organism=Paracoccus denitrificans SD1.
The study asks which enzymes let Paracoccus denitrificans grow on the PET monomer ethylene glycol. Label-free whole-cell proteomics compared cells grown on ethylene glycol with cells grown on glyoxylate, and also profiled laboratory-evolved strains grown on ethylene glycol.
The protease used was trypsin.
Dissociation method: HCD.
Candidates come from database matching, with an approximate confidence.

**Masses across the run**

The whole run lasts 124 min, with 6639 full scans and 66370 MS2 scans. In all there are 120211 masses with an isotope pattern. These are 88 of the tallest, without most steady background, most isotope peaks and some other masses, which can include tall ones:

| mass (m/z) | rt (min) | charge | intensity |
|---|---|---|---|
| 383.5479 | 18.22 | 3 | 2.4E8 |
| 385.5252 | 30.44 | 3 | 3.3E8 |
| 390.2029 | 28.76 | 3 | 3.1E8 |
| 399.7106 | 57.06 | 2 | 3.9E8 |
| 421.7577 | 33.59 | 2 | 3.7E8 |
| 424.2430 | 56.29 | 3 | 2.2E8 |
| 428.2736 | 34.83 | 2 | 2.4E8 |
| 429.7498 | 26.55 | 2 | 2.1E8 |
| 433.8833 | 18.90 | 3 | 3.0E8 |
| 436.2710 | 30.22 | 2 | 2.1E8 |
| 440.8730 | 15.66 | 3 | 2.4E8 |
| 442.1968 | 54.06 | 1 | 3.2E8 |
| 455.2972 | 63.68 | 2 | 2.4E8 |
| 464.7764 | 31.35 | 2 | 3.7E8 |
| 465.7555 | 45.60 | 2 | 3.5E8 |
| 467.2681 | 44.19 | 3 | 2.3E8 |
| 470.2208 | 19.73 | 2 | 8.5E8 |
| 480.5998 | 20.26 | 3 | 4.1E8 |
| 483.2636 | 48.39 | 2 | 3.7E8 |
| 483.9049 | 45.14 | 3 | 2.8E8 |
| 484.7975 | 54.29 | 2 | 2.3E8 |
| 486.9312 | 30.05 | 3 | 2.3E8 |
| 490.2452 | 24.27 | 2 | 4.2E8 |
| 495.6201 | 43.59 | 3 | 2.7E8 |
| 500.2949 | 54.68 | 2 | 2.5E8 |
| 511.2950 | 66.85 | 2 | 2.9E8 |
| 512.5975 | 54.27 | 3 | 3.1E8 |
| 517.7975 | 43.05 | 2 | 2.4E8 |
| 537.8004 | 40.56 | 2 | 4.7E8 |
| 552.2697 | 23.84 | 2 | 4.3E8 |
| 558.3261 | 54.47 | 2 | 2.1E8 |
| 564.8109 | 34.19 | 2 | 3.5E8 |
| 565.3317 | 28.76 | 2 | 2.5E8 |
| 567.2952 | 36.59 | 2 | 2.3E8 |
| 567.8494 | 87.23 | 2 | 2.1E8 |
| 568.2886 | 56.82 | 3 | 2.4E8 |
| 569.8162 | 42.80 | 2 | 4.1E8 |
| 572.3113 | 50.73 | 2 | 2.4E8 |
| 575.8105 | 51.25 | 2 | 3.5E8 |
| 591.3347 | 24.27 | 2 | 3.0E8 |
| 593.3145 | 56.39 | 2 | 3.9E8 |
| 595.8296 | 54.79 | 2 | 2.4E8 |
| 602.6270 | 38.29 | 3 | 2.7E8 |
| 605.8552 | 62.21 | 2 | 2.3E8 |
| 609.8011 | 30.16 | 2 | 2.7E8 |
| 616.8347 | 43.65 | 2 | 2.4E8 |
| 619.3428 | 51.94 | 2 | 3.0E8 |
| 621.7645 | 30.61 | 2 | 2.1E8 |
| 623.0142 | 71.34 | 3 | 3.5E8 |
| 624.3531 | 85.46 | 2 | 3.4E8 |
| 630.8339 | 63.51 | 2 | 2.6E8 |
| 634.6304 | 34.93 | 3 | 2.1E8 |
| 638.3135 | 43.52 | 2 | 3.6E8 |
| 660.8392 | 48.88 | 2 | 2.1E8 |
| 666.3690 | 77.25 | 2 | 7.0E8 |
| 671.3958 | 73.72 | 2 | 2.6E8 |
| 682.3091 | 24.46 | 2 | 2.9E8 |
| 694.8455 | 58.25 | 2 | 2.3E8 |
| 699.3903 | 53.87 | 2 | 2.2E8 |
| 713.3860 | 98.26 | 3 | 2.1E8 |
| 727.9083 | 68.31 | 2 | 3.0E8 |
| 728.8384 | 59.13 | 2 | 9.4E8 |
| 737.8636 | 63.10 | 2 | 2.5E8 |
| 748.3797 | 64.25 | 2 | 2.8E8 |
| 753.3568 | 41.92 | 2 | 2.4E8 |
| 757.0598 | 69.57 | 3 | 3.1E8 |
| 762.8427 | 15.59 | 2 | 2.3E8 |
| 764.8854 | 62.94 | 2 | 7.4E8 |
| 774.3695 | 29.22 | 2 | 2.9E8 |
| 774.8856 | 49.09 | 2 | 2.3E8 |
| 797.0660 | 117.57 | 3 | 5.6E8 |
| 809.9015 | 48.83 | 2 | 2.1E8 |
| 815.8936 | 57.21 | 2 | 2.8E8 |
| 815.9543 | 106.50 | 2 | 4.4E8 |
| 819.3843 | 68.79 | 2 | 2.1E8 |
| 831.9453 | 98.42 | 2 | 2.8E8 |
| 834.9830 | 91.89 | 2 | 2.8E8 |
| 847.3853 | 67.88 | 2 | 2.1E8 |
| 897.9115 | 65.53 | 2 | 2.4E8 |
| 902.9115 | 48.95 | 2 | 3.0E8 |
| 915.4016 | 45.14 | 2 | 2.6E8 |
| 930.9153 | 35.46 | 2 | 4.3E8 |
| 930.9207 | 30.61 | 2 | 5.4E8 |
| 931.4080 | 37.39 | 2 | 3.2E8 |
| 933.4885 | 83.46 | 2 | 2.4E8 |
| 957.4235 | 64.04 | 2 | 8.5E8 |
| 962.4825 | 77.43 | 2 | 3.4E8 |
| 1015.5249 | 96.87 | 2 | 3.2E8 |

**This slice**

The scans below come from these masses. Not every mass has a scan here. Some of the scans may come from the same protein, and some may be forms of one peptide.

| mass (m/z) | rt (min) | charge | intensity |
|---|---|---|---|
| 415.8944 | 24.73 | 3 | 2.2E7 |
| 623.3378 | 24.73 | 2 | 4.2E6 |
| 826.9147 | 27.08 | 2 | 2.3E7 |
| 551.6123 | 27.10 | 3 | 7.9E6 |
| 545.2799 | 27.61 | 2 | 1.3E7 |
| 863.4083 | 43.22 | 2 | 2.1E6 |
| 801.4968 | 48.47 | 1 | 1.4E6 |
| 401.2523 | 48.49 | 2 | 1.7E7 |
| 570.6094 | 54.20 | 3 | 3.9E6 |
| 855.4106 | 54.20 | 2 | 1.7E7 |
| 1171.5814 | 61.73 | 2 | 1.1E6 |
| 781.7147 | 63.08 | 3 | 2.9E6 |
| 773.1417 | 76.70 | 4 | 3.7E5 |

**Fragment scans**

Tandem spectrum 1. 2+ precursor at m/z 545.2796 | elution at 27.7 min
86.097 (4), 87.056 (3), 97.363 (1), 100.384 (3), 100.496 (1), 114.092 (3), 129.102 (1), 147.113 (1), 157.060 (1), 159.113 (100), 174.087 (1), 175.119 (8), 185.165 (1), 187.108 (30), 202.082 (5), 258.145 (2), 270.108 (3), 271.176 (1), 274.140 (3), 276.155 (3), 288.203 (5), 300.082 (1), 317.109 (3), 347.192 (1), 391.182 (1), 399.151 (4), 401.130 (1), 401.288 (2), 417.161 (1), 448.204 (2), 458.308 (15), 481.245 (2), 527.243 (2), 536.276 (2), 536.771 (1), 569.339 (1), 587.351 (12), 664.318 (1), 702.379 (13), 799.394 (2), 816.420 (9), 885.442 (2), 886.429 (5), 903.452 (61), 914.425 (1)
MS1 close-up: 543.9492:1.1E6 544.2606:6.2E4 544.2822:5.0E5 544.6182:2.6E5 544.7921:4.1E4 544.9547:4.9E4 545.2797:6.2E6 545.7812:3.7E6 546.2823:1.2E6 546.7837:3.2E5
Fragment annotation:
175.119  y(1) +R
288.203  y(2) +I
401.288  y(3) +L
458.308  y(4) +G
587.351  y(5) +E
702.379  y(6) +D
816.420  y(7) +N
903.452  y(8) +S
187.108  b(2) +SV
274.140  b(3) +S
271.176  y(2)-NH3
569.339  y(5)-H2O
799.394  y(7)-NH3
885.442  y(8)-H2O
886.429  y(8)-NH3
159.113  a(2)
536.276  p-H2O²⁺
536.771  p-NH3²⁺
174.087  internal SN-CO
202.082  internal SN
317.109  internal SND
86.097  imm(L/I)
87.056  imm(N)
Assignment: SVSNDEGLIR
Certainty: confident
Close rivals: none
From: Flavin-dependent thymidylate synthase (thyX, A1B0K1)

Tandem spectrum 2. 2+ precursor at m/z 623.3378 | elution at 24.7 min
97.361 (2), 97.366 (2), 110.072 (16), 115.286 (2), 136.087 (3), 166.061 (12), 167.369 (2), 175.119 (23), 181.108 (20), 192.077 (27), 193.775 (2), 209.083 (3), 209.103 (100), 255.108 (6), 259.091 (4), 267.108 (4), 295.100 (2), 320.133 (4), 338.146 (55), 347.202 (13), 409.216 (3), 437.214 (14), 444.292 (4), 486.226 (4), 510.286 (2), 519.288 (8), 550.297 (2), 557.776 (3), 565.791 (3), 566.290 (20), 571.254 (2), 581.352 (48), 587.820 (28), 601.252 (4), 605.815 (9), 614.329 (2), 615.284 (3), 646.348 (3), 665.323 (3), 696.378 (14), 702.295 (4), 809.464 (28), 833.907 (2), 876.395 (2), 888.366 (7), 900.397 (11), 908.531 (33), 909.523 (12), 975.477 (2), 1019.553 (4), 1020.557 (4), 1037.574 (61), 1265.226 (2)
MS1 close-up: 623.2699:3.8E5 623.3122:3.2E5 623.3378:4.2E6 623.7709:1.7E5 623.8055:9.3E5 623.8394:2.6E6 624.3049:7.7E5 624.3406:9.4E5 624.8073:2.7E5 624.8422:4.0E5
Fragment annotation:
175.119  y(1) +R
444.292  y(4) +GLV
581.352  y(5) +H
696.378  y(6) +D
809.464  y(7) +L
908.531  y(8) +V
1037.574  y(9) +E
519.288  y(9)²⁺
587.820  y(10)²⁺ +H
209.103  b(2) +AH
338.146  b(3) +E
437.214  b(4) +V
550.297  b(5) +L
665.323  b(6) +D
1019.553  y(9)-H2O
510.286  y(9)-H2O²⁺
320.133  b(3)-H2O
181.108  a(2)
409.216  a(4)
614.329  p-H2O²⁺
267.108  internal HE
110.072  imm(H)
1020.557  y(9)-H2O iso1
Assignment: AHEVLDHGLVR
Certainty: confident
Close rivals: none
From: Flavin-dependent thymidylate synthase (thyX, A1B0K1)

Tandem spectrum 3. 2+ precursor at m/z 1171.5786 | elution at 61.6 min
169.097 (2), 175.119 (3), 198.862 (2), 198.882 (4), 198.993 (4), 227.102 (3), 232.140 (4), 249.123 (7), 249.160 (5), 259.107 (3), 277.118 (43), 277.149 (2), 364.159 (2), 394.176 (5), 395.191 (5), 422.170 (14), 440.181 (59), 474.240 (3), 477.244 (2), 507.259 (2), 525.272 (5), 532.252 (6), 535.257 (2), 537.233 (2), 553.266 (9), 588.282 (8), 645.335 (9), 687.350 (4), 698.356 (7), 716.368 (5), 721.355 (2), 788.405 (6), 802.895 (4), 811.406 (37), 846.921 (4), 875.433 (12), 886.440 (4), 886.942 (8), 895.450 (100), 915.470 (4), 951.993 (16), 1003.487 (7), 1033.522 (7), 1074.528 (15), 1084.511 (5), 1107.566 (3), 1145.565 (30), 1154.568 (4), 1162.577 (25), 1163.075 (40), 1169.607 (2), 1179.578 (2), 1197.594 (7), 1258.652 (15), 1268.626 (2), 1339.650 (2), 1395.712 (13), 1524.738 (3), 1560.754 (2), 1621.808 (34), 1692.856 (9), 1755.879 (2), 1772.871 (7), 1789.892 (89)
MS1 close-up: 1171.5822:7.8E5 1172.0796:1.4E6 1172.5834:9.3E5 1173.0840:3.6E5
Fragment annotation:
175.119  y(1) +R
232.140  y(2) +G
474.240  y(4) +NQ
588.282  y(5) +N
687.350  y(6) +V
788.405  y(7) +T
875.433  y(8) +S
1003.487  y(9) +Q
1074.528  y(10) +A
1145.565  y(11) +A
1258.652  y(12) +L
1395.712  y(13) +H
698.356  y(13)²⁺
1524.738  y(14) +E
1621.808  y(15) +P
811.406  y(15)²⁺
1692.856  y(16) +A
846.921  y(16)²⁺
1789.892  y(17) +P
895.450  y(17)²⁺
951.993  y(18)²⁺ +I
1033.522  y(19)²⁺ +Y
277.118  b(2) +EF
440.181  b(3) +Y
553.266  b(4) +I
721.355  b(6) +PA
1084.511  b(9) +PEH
1197.594  b(10) +L
1268.626  b(11) +A
802.895  y(15)-NH3²⁺
1772.871  y(17)-NH3
886.440  y(17)-H2O²⁺
886.942  y(17)-NH3²⁺
259.107  b(2)-H2O
422.170  b(3)-H2O
535.257  b(4)-H2O
1179.578  b(10)-H2O
249.123  a(2)
525.272  a(4)
1162.577  p-H2O²⁺
1163.075  p-NH3²⁺
169.097  internal PA
227.102  internal PE
364.159  internal PEH
395.191  internal PAPE
477.244  internal PEHL
532.252  internal PAPEH
645.335  internal PAPEHL
Assignment: EFYIPAPEHLAAQSTVNNQGR
Certainty: confident
Close rivals: none
From: Flavin-dependent thymidylate synthase (thyX, A1B0K1)

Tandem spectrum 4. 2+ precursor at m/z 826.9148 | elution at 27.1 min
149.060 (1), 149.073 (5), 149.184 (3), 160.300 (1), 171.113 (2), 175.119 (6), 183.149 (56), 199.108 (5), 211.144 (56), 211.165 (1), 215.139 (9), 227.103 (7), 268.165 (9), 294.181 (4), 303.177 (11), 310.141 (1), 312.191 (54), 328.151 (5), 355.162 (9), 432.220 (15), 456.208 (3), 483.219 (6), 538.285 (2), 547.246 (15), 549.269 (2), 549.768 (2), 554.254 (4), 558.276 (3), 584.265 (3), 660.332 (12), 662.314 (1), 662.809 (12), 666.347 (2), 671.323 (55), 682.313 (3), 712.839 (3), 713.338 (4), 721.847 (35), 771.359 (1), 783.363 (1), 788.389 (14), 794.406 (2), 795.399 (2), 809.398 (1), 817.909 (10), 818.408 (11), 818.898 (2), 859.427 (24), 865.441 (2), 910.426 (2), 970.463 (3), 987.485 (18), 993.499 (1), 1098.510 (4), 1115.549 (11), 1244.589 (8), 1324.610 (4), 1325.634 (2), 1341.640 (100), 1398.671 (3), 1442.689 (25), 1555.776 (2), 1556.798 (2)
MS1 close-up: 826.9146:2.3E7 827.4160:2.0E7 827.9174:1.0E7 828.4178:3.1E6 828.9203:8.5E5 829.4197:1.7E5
Fragment annotation:
175.119  y(1) +R
303.177  y(2) +Q
432.220  y(3) +E
547.246  y(4) +D
660.332  y(5) +I
788.389  y(6) +Q
859.427  y(7) +A
987.485  y(8) +Q
1115.549  y(9) +Q
558.276  y(9)²⁺
1244.589  y(10) +E
1341.640  y(11) +P
671.323  y(11)²⁺
1442.689  y(12) +T
721.847  y(12)²⁺
1555.776  y(13) +I
211.144  b(2) +PI
312.191  b(3) +T
538.285  b(5) +PE
666.347  b(6) +Q
794.406  b(7) +Q
865.441  b(8) +A
993.499  b(9) +Q
771.359  y(6)-NH3
970.463  y(8)-NH3
1098.510  y(9)-NH3
549.269  y(9)-H2O²⁺
1324.610  y(11)-NH3
662.314  y(11)-H2O²⁺
662.809  y(11)-NH3²⁺
712.839  y(12)-H2O²⁺
713.338  y(12)-NH3²⁺
294.181  b(3)-H2O
183.149  a(2)
817.909  p-H2O²⁺
818.408  p-NH3²⁺
171.113  internal TP-CO
199.108  internal TP
215.139  internal IT
227.103  internal PE
310.141  internal TPE-H2O
328.151  internal TPE
355.162  internal PEQ
456.208  internal TPEQ
483.219  internal PEQQ
554.254  internal PEQQA
682.313  internal PEQQAQ
549.768  y(9)-H2O²⁺ iso1
Assignment: PITPEQQAQIDEQR
Certainty: confident
Close rivals: none
From: Flavin-dependent thymidylate synthase (thyX, A1B0K1)

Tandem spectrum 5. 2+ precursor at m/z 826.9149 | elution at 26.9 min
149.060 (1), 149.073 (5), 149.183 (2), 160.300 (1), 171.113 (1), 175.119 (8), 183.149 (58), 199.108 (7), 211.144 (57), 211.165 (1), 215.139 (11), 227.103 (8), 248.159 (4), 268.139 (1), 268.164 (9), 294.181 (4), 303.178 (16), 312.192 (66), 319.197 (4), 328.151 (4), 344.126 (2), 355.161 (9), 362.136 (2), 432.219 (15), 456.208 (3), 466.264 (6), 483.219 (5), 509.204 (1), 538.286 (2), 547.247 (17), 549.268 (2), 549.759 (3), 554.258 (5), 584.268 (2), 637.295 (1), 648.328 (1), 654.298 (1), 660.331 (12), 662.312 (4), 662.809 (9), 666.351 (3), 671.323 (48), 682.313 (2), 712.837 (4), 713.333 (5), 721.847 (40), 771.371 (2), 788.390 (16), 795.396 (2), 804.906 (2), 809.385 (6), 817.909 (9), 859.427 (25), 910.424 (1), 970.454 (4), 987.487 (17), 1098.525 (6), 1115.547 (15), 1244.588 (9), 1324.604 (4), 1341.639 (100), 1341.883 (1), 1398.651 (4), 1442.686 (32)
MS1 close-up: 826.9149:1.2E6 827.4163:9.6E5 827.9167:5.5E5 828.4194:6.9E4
The same precursor as scan 4 and at about the same time. Recurring here: scan 4's y(7), y(8), y(9), y(10), y(11), y(11)²⁺, y(12) and y(12)²⁺.
Fragment annotation:
175.119  y(1) +R
303.178  y(2) +Q
432.219  y(3) +E
547.247  y(4) +D
660.331  y(5) +I
788.390  y(6) +Q
859.427  y(7) +A
987.487  y(8) +Q
1115.547  y(9) +Q
1244.588  y(10) +E
1341.639  y(11) +P
671.323  y(11)²⁺
1442.686  y(12) +T
721.847  y(12)²⁺
211.144  b(2) +PI
312.192  b(3) +T
538.286  b(5) +PE
666.351  b(6) +Q
970.454  y(8)-NH3
1098.525  y(9)-NH3
549.268  y(9)-H2O²⁺
549.759  y(9)-NH3²⁺
1324.604  y(11)-NH3
662.312  y(11)-H2O²⁺
662.809  y(11)-NH3²⁺
712.837  y(12)-H2O²⁺
713.333  y(12)-NH3²⁺
294.181  b(3)-H2O
183.149  a(2)
817.909  p-H2O²⁺
171.113  internal TP-CO
199.108  internal TP
215.139  internal IT
227.103  internal PE
328.151  internal TPE
355.161  internal PEQ
456.208  internal TPEQ
483.219  internal PEQQ
554.258  internal PEQQA
682.313  internal PEQQAQ
Assignment: PITPEQQAQIDEQR
Certainty: confident
Close rivals: none
From: Flavin-dependent thymidylate synthase (thyX, A1B0K1)

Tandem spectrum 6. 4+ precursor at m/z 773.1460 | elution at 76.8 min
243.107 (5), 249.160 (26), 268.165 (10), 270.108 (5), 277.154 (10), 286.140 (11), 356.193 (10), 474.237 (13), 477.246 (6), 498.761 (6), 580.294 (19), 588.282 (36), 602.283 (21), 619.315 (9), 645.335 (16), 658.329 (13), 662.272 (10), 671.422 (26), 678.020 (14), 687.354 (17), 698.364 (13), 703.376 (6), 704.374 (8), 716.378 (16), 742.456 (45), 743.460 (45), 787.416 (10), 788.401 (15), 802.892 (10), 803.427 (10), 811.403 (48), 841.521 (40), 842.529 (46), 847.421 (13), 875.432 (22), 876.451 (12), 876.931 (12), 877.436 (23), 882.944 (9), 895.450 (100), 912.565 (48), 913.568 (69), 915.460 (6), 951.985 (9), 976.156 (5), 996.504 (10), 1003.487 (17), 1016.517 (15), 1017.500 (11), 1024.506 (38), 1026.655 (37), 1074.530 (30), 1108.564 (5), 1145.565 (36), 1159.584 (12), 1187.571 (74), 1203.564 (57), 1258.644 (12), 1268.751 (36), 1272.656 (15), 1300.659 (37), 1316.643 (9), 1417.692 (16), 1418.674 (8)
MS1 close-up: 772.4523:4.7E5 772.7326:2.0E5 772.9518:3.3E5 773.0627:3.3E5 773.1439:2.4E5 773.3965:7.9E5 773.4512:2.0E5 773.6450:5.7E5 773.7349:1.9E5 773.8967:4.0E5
Compared with scan 3, this peptide measures about 747.41 Da heavier. Recurring here: that scan's y(9), y(10), y(11), y(12), y(13)²⁺, y(15)²⁺, y(17)²⁺ and y(18)²⁺. Shifted by that mass: that scan's b(3) to 1187.571 (b(9) here), b(4) to 1300.659 (b(10) here).
Fragment annotation:
474.237  y(4)
588.282  y(5) +N
687.354  y(6) +V
788.401  y(7) +T
875.432  y(8) +S
1003.487  y(9) +Q
1074.530  y(10) +A
1145.565  y(11) +A
1258.644  y(12) +L
698.364  y(13)²⁺ +H
811.403  y(15)²⁺ +PE
895.450  y(17)²⁺ +PA
951.985  y(18)²⁺ +I
976.156  y(26)³⁺
877.436  b(7)
1024.506  b(8) +F
1187.571  b(9) +Y
1300.659  b(10) +I
802.892  y(15)-NH3²⁺
1272.656  a(10)
477.246  internal PEHL
619.315  internal PEHLAA
645.335  internal PAPEHL
Assignment: YSILDREFYIPAPEHLAAQSTVNNQGR
Certainty: fairly confident
Close rivals: none
From: Flavin-dependent thymidylate synthase (thyX, A1B0K1)
Apparently also in the isolation window: LYGGQLAVAGNIIVR (2+), giving b(2) 277.154, y(6) 671.422, b(7) 703.376, y(7) 742.456, y(8) 841.521, y(9) 912.565

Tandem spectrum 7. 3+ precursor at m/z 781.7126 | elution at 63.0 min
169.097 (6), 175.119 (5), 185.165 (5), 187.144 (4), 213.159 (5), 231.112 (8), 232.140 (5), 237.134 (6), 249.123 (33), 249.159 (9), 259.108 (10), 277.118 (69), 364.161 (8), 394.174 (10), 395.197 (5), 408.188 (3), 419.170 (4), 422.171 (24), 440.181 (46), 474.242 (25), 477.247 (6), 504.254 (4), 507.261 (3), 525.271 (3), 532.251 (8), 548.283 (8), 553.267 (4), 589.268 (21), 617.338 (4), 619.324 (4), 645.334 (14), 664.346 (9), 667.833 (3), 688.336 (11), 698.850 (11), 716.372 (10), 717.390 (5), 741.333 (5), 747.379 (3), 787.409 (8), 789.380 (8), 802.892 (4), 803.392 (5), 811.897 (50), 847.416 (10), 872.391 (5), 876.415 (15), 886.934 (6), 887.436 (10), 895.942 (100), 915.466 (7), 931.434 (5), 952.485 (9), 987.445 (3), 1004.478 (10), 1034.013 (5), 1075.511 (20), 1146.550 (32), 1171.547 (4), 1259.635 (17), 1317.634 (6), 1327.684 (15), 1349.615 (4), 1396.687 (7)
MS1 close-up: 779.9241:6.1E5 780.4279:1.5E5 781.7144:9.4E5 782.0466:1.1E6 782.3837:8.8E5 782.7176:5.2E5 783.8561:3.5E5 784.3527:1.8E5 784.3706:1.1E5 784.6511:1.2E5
Compared with scan 3, this peptide measures about 0.97 Da heavier. Recurring here: scan 3's b(2), b(3), b(4), y(1), y(2) and y(4). Shifted by that mass: that scan's y(5) to 589.268, y(6) to 688.336, y(7) to 789.380, y(8) to 876.415, y(9) to 1004.478.
Fragment annotation:
175.119  y(1) +R
232.140  y(2) +G
474.242  y(4) +NQ
589.268  y(5) +N[Deamidated]
688.336  y(6) +V
789.380  y(7) +T
395.197  y(7)²⁺
876.415  y(8) +S
1004.478  y(9) +Q
1075.511  y(10) +A
1146.550  y(11) +A
1259.635  y(12) +L
1396.687  y(13) +H
698.850  y(13)²⁺
811.897  y(15)²⁺ +PE
847.416  y(16)²⁺ +A
895.942  y(17)²⁺ +P
952.485  y(18)²⁺ +I
1034.013  y(19)²⁺ +Y
277.118  b(2) +EF
440.181  b(3) +Y
553.267  b(4) +I
987.445  y(9)-NH3
802.892  y(15)-H2O²⁺
886.934  y(17)-H2O²⁺
887.436  y(17)-NH3²⁺
259.108  b(2)-H2O
422.171  b(3)-H2O
249.123  a(2)
525.271  a(4)
169.097  internal PA
364.161  internal PEH
477.247  internal PEHL
532.251  internal PAPEH
548.283  internal PEHLA
645.334  internal PAPEHL
803.392  y(15)-H2O²⁺ iso1
Assignment: EFYIPAPEHLAAQSTVN[Deamidated]NQGR
Certainty: fairly confident
Close rivals: none
From: Flavin-dependent thymidylate synthase (thyX, A1B0K1)

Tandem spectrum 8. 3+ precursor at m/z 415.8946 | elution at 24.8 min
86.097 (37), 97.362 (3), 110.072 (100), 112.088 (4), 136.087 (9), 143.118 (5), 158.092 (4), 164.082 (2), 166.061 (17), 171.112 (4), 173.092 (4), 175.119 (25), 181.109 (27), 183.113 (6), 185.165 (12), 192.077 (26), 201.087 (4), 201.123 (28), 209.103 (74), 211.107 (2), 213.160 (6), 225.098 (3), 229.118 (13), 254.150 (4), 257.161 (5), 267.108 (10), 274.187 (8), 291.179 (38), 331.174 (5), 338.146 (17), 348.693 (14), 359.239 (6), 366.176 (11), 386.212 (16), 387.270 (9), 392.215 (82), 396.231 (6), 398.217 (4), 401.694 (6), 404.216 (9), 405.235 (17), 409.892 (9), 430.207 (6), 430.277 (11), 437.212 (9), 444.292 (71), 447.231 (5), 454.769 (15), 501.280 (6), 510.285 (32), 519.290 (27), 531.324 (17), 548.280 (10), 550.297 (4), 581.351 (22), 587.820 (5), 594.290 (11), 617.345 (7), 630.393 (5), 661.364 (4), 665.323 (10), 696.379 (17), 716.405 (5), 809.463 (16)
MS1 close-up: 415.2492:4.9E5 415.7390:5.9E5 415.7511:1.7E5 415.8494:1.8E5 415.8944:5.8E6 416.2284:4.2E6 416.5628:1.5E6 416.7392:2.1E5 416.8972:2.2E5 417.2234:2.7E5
The same neutral mass as scan 2, at another charge and at about the same time. The peaks in common include scan 2's b(6), y(1), y(4), y(5), y(6), y(7), y(9)²⁺ and y(10)²⁺.
Fragment annotation:
175.119  y(1) +R
274.187  y(2) +V
387.270  y(3) +L
444.292  y(4) +G
581.351  y(5) +H
291.179  y(5)²⁺
696.379  y(6) +D
348.693  y(6)²⁺
809.463  y(7) +L
405.235  y(7)²⁺
454.769  y(8)²⁺ +V
519.290  y(9)²⁺ +E
587.820  y(10)²⁺ +H
392.215  y(10)³⁺
209.103  b(2) +AH
338.146  b(3) +E
437.212  b(4) +V
550.297  b(5) +L
665.323  b(6) +D
401.694  b(7)²⁺ +H
430.207  b(8)²⁺ +G
158.092  y(1)-NH3
257.161  y(2)-NH3
396.231  y(7)-H2O²⁺
510.285  y(9)-H2O²⁺
181.109  a(2)
409.892  p-H2O³⁺
143.118  internal GL-CO
171.112  internal GL
185.165  internal VL-CO
201.123  internal EV-CO
211.107  internal EV-H2O
213.160  internal VL
229.118  internal EV
267.108  internal HE
366.176  internal HEV
86.097  imm(L/I)
110.072  imm(H)
112.088  imm(R-NH3)
Assignment: AHEVLDHGLVR
Certainty: confident
Close rivals: none
From: Flavin-dependent thymidylate synthase (thyX, A1B0K1)

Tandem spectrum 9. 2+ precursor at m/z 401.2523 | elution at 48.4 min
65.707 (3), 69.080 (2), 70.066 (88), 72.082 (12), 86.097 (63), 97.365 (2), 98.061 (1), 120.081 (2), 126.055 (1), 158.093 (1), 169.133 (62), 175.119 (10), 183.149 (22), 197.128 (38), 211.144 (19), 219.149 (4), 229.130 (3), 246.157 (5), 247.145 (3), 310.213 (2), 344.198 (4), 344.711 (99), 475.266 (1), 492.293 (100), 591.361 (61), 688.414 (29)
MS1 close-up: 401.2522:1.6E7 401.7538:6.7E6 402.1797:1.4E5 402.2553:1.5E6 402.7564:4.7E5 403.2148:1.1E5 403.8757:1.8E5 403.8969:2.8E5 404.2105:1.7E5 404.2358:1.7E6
Fragment annotation:
175.119  y(1) +R
246.157  y(2) +A
492.293  y(4) +FV
591.361  y(5) +V
688.414  y(6) +P
344.711  y(6)²⁺
211.144  b(2) +LP
310.213  b(3) +V
158.093  y(1)-NH3
229.130  y(2)-NH3
475.266  y(4)-NH3
183.149  a(2)
169.133  internal PV-CO
197.128  internal PV
219.149  internal VF-CO
247.145  internal VF
344.198  internal PVF
70.066  imm(P)
72.082  imm(V)
86.097  imm(L/I)
120.081  imm(F)
Assignment: LPVFVAR
Certainty: confident
Close rivals: none
From: Flavin-dependent thymidylate synthase (thyX, A1B0K1)

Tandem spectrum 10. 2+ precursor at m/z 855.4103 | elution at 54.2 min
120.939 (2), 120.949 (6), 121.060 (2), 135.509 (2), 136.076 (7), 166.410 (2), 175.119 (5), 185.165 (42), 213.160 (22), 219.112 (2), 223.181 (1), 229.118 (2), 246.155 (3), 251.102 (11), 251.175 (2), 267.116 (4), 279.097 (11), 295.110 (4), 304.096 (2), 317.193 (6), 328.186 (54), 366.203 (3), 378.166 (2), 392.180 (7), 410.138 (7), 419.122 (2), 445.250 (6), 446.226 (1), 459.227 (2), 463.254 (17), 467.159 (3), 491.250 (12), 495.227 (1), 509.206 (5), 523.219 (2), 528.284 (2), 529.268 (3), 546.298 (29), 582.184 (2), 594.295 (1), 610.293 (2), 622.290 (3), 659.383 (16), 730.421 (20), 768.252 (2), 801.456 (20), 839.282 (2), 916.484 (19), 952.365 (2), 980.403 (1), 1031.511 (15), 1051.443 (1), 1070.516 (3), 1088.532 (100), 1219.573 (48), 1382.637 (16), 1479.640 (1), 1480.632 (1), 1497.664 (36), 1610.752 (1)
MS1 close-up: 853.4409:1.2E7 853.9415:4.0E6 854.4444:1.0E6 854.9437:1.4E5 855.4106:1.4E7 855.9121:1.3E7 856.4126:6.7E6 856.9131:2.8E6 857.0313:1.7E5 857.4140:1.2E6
Fragment annotation:
175.119  y(1) +R
246.155  y(2) +A
317.193  y(3) +A
445.250  y(4) +Q
546.298  y(5) +T
659.383  y(6) +I
730.421  y(7) +A
801.456  y(8) +A
916.484  y(9) +D
1031.511  y(10) +D
1088.532  y(11) +G
1219.573  y(12) +M
610.293  y(12)²⁺
1382.637  y(13) +Y
1497.664  y(14) +D
1610.752  y(15) +I
213.160  b(2) +VI
328.186  b(3) +D
491.250  b(4) +Y
622.290  b(5) +M
980.403  b(9)
1051.443  b(10) +A
528.284  y(5)-H2O
529.268  y(5)-NH3
1070.516  y(11)-H2O
1479.640  y(14)-H2O
1480.632  y(14)-NH3
185.165  a(2)
463.254  a(4)
594.295  a(5)
229.118  internal ID
251.102  internal DY-CO
267.116  internal YM-CO
279.097  internal DY
295.110  internal YM
304.096  internal MGD
392.180  internal IDY
410.138  internal DYM
419.122  internal MGDD
467.159  internal DYMG
523.219  internal IDYM
136.076  imm(Y)
Assignment: VIDYMGDDAAITQAAR
Certainty: confident
Close rivals: none
From: Flavin-dependent thymidylate synthase (thyX, A1B0K1)

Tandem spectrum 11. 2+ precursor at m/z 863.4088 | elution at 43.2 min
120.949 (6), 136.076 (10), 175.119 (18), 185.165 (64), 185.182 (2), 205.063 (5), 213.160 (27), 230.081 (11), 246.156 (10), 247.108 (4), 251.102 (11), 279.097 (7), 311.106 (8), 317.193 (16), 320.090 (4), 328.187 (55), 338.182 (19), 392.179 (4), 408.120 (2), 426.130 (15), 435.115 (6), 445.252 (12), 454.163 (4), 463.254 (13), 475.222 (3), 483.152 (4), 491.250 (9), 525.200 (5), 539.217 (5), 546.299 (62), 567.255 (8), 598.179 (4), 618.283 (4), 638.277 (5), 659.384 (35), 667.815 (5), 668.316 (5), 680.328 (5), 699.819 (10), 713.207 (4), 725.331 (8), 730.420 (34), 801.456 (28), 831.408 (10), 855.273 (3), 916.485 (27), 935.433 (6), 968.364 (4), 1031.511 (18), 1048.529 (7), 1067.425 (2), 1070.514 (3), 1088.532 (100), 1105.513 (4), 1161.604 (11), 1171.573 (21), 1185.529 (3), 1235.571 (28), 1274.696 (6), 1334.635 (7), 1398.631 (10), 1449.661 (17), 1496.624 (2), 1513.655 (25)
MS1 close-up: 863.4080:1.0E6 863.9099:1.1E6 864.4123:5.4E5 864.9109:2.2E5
Compared with scan 10, the neutral mass is about 16.00 Da heavier. Recurring here: scan 10's y(4), y(5), y(6), y(7), y(8), y(9), y(10) and y(11). Shifted by that mass, divided by the ion's charge: scan 10's b(10) to 1067.425, y(12) to 1235.571, y(12)²⁺ to 618.283, y(13) to 1398.631, y(14) to 1513.655.
Fragment annotation:
175.119  y(1) +R
246.156  y(2) +A
317.193  y(3) +A
445.252  y(4) +Q
546.299  y(5) +T
659.384  y(6) +I
730.420  y(7) +A
801.456  y(8) +A
916.485  y(9) +D
1031.511  y(10) +D
1088.532  y(11) +G
1235.571  y(12) +M[Oxidation]
618.283  y(12)²⁺
1398.631  y(13) +Y
699.819  y(13)²⁺
1513.655  y(14) +D
213.160  b(2) +VI
328.187  b(3) +D
491.250  b(4) +Y
1067.425  b(10)
1070.514  y(11)-H2O
1171.573  y(12)-CH4SO
1334.635  y(13)-CH4SO
1449.661  y(14)-CH4SO
1496.624  y(14)-NH3
185.165  a(2)
463.254  a(4)
831.408  p-CH4SO²⁺
205.063  internal M[Oxidation]G
251.102  internal DY-CO
279.097  internal DY
311.106  internal YM[Oxidation]
320.090  internal M[Oxidation]GD
392.179  internal IDY
426.130  internal DYM[Oxidation]
435.115  internal M[Oxidation]GDD
483.152  internal DYM[Oxidation]G
539.217  internal IDYM[Oxidation]
136.076  imm(Y)
Assignment: VIDYM[Oxidation]GDDAAITQAAR
Certainty: confident
Close rivals: none
From: Flavin-dependent thymidylate synthase (thyX, A1B0K1)

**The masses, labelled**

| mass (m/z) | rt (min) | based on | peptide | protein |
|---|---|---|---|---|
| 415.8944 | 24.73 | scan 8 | AHEVLDHGLVR | thyX |
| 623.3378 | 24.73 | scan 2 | AHEVLDHGLVR | thyX |
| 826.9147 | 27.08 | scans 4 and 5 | PITPEQQAQIDEQR | thyX |
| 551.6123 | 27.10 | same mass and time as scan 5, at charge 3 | PITPEQQAQIDEQR | thyX |
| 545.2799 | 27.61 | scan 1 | SVSNDEGLIR | thyX |
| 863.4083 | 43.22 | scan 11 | VIDYM[Oxidation]GDDAAITQAAR | thyX |
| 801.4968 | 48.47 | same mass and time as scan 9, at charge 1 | LPVFVAR | thyX |
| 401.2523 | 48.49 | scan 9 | LPVFVAR | thyX |
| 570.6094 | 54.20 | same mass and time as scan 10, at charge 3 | VIDYMGDDAAITQAAR | thyX |
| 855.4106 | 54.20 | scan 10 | VIDYMGDDAAITQAAR | thyX |
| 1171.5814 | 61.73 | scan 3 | EFYIPAPEHLAAQSTVNNQGR | thyX |
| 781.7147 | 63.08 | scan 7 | EFYIPAPEHLAAQSTVN[Deamidated]NQGR | thyX |
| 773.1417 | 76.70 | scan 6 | YSILDREFYIPAPEHLAAQSTVNNQGR | thyX |

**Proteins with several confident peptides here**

- Scans 1, 2, 3, 4, 5, 6, 7, 8, 9, 10 and 11: 7 peptides of Flavin-dependent thymidylate synthase (thyX, A1B0K1). These scans cover residues 11-24, 45-71, 80-89, 111-117 and 134-160 of its 310 residues.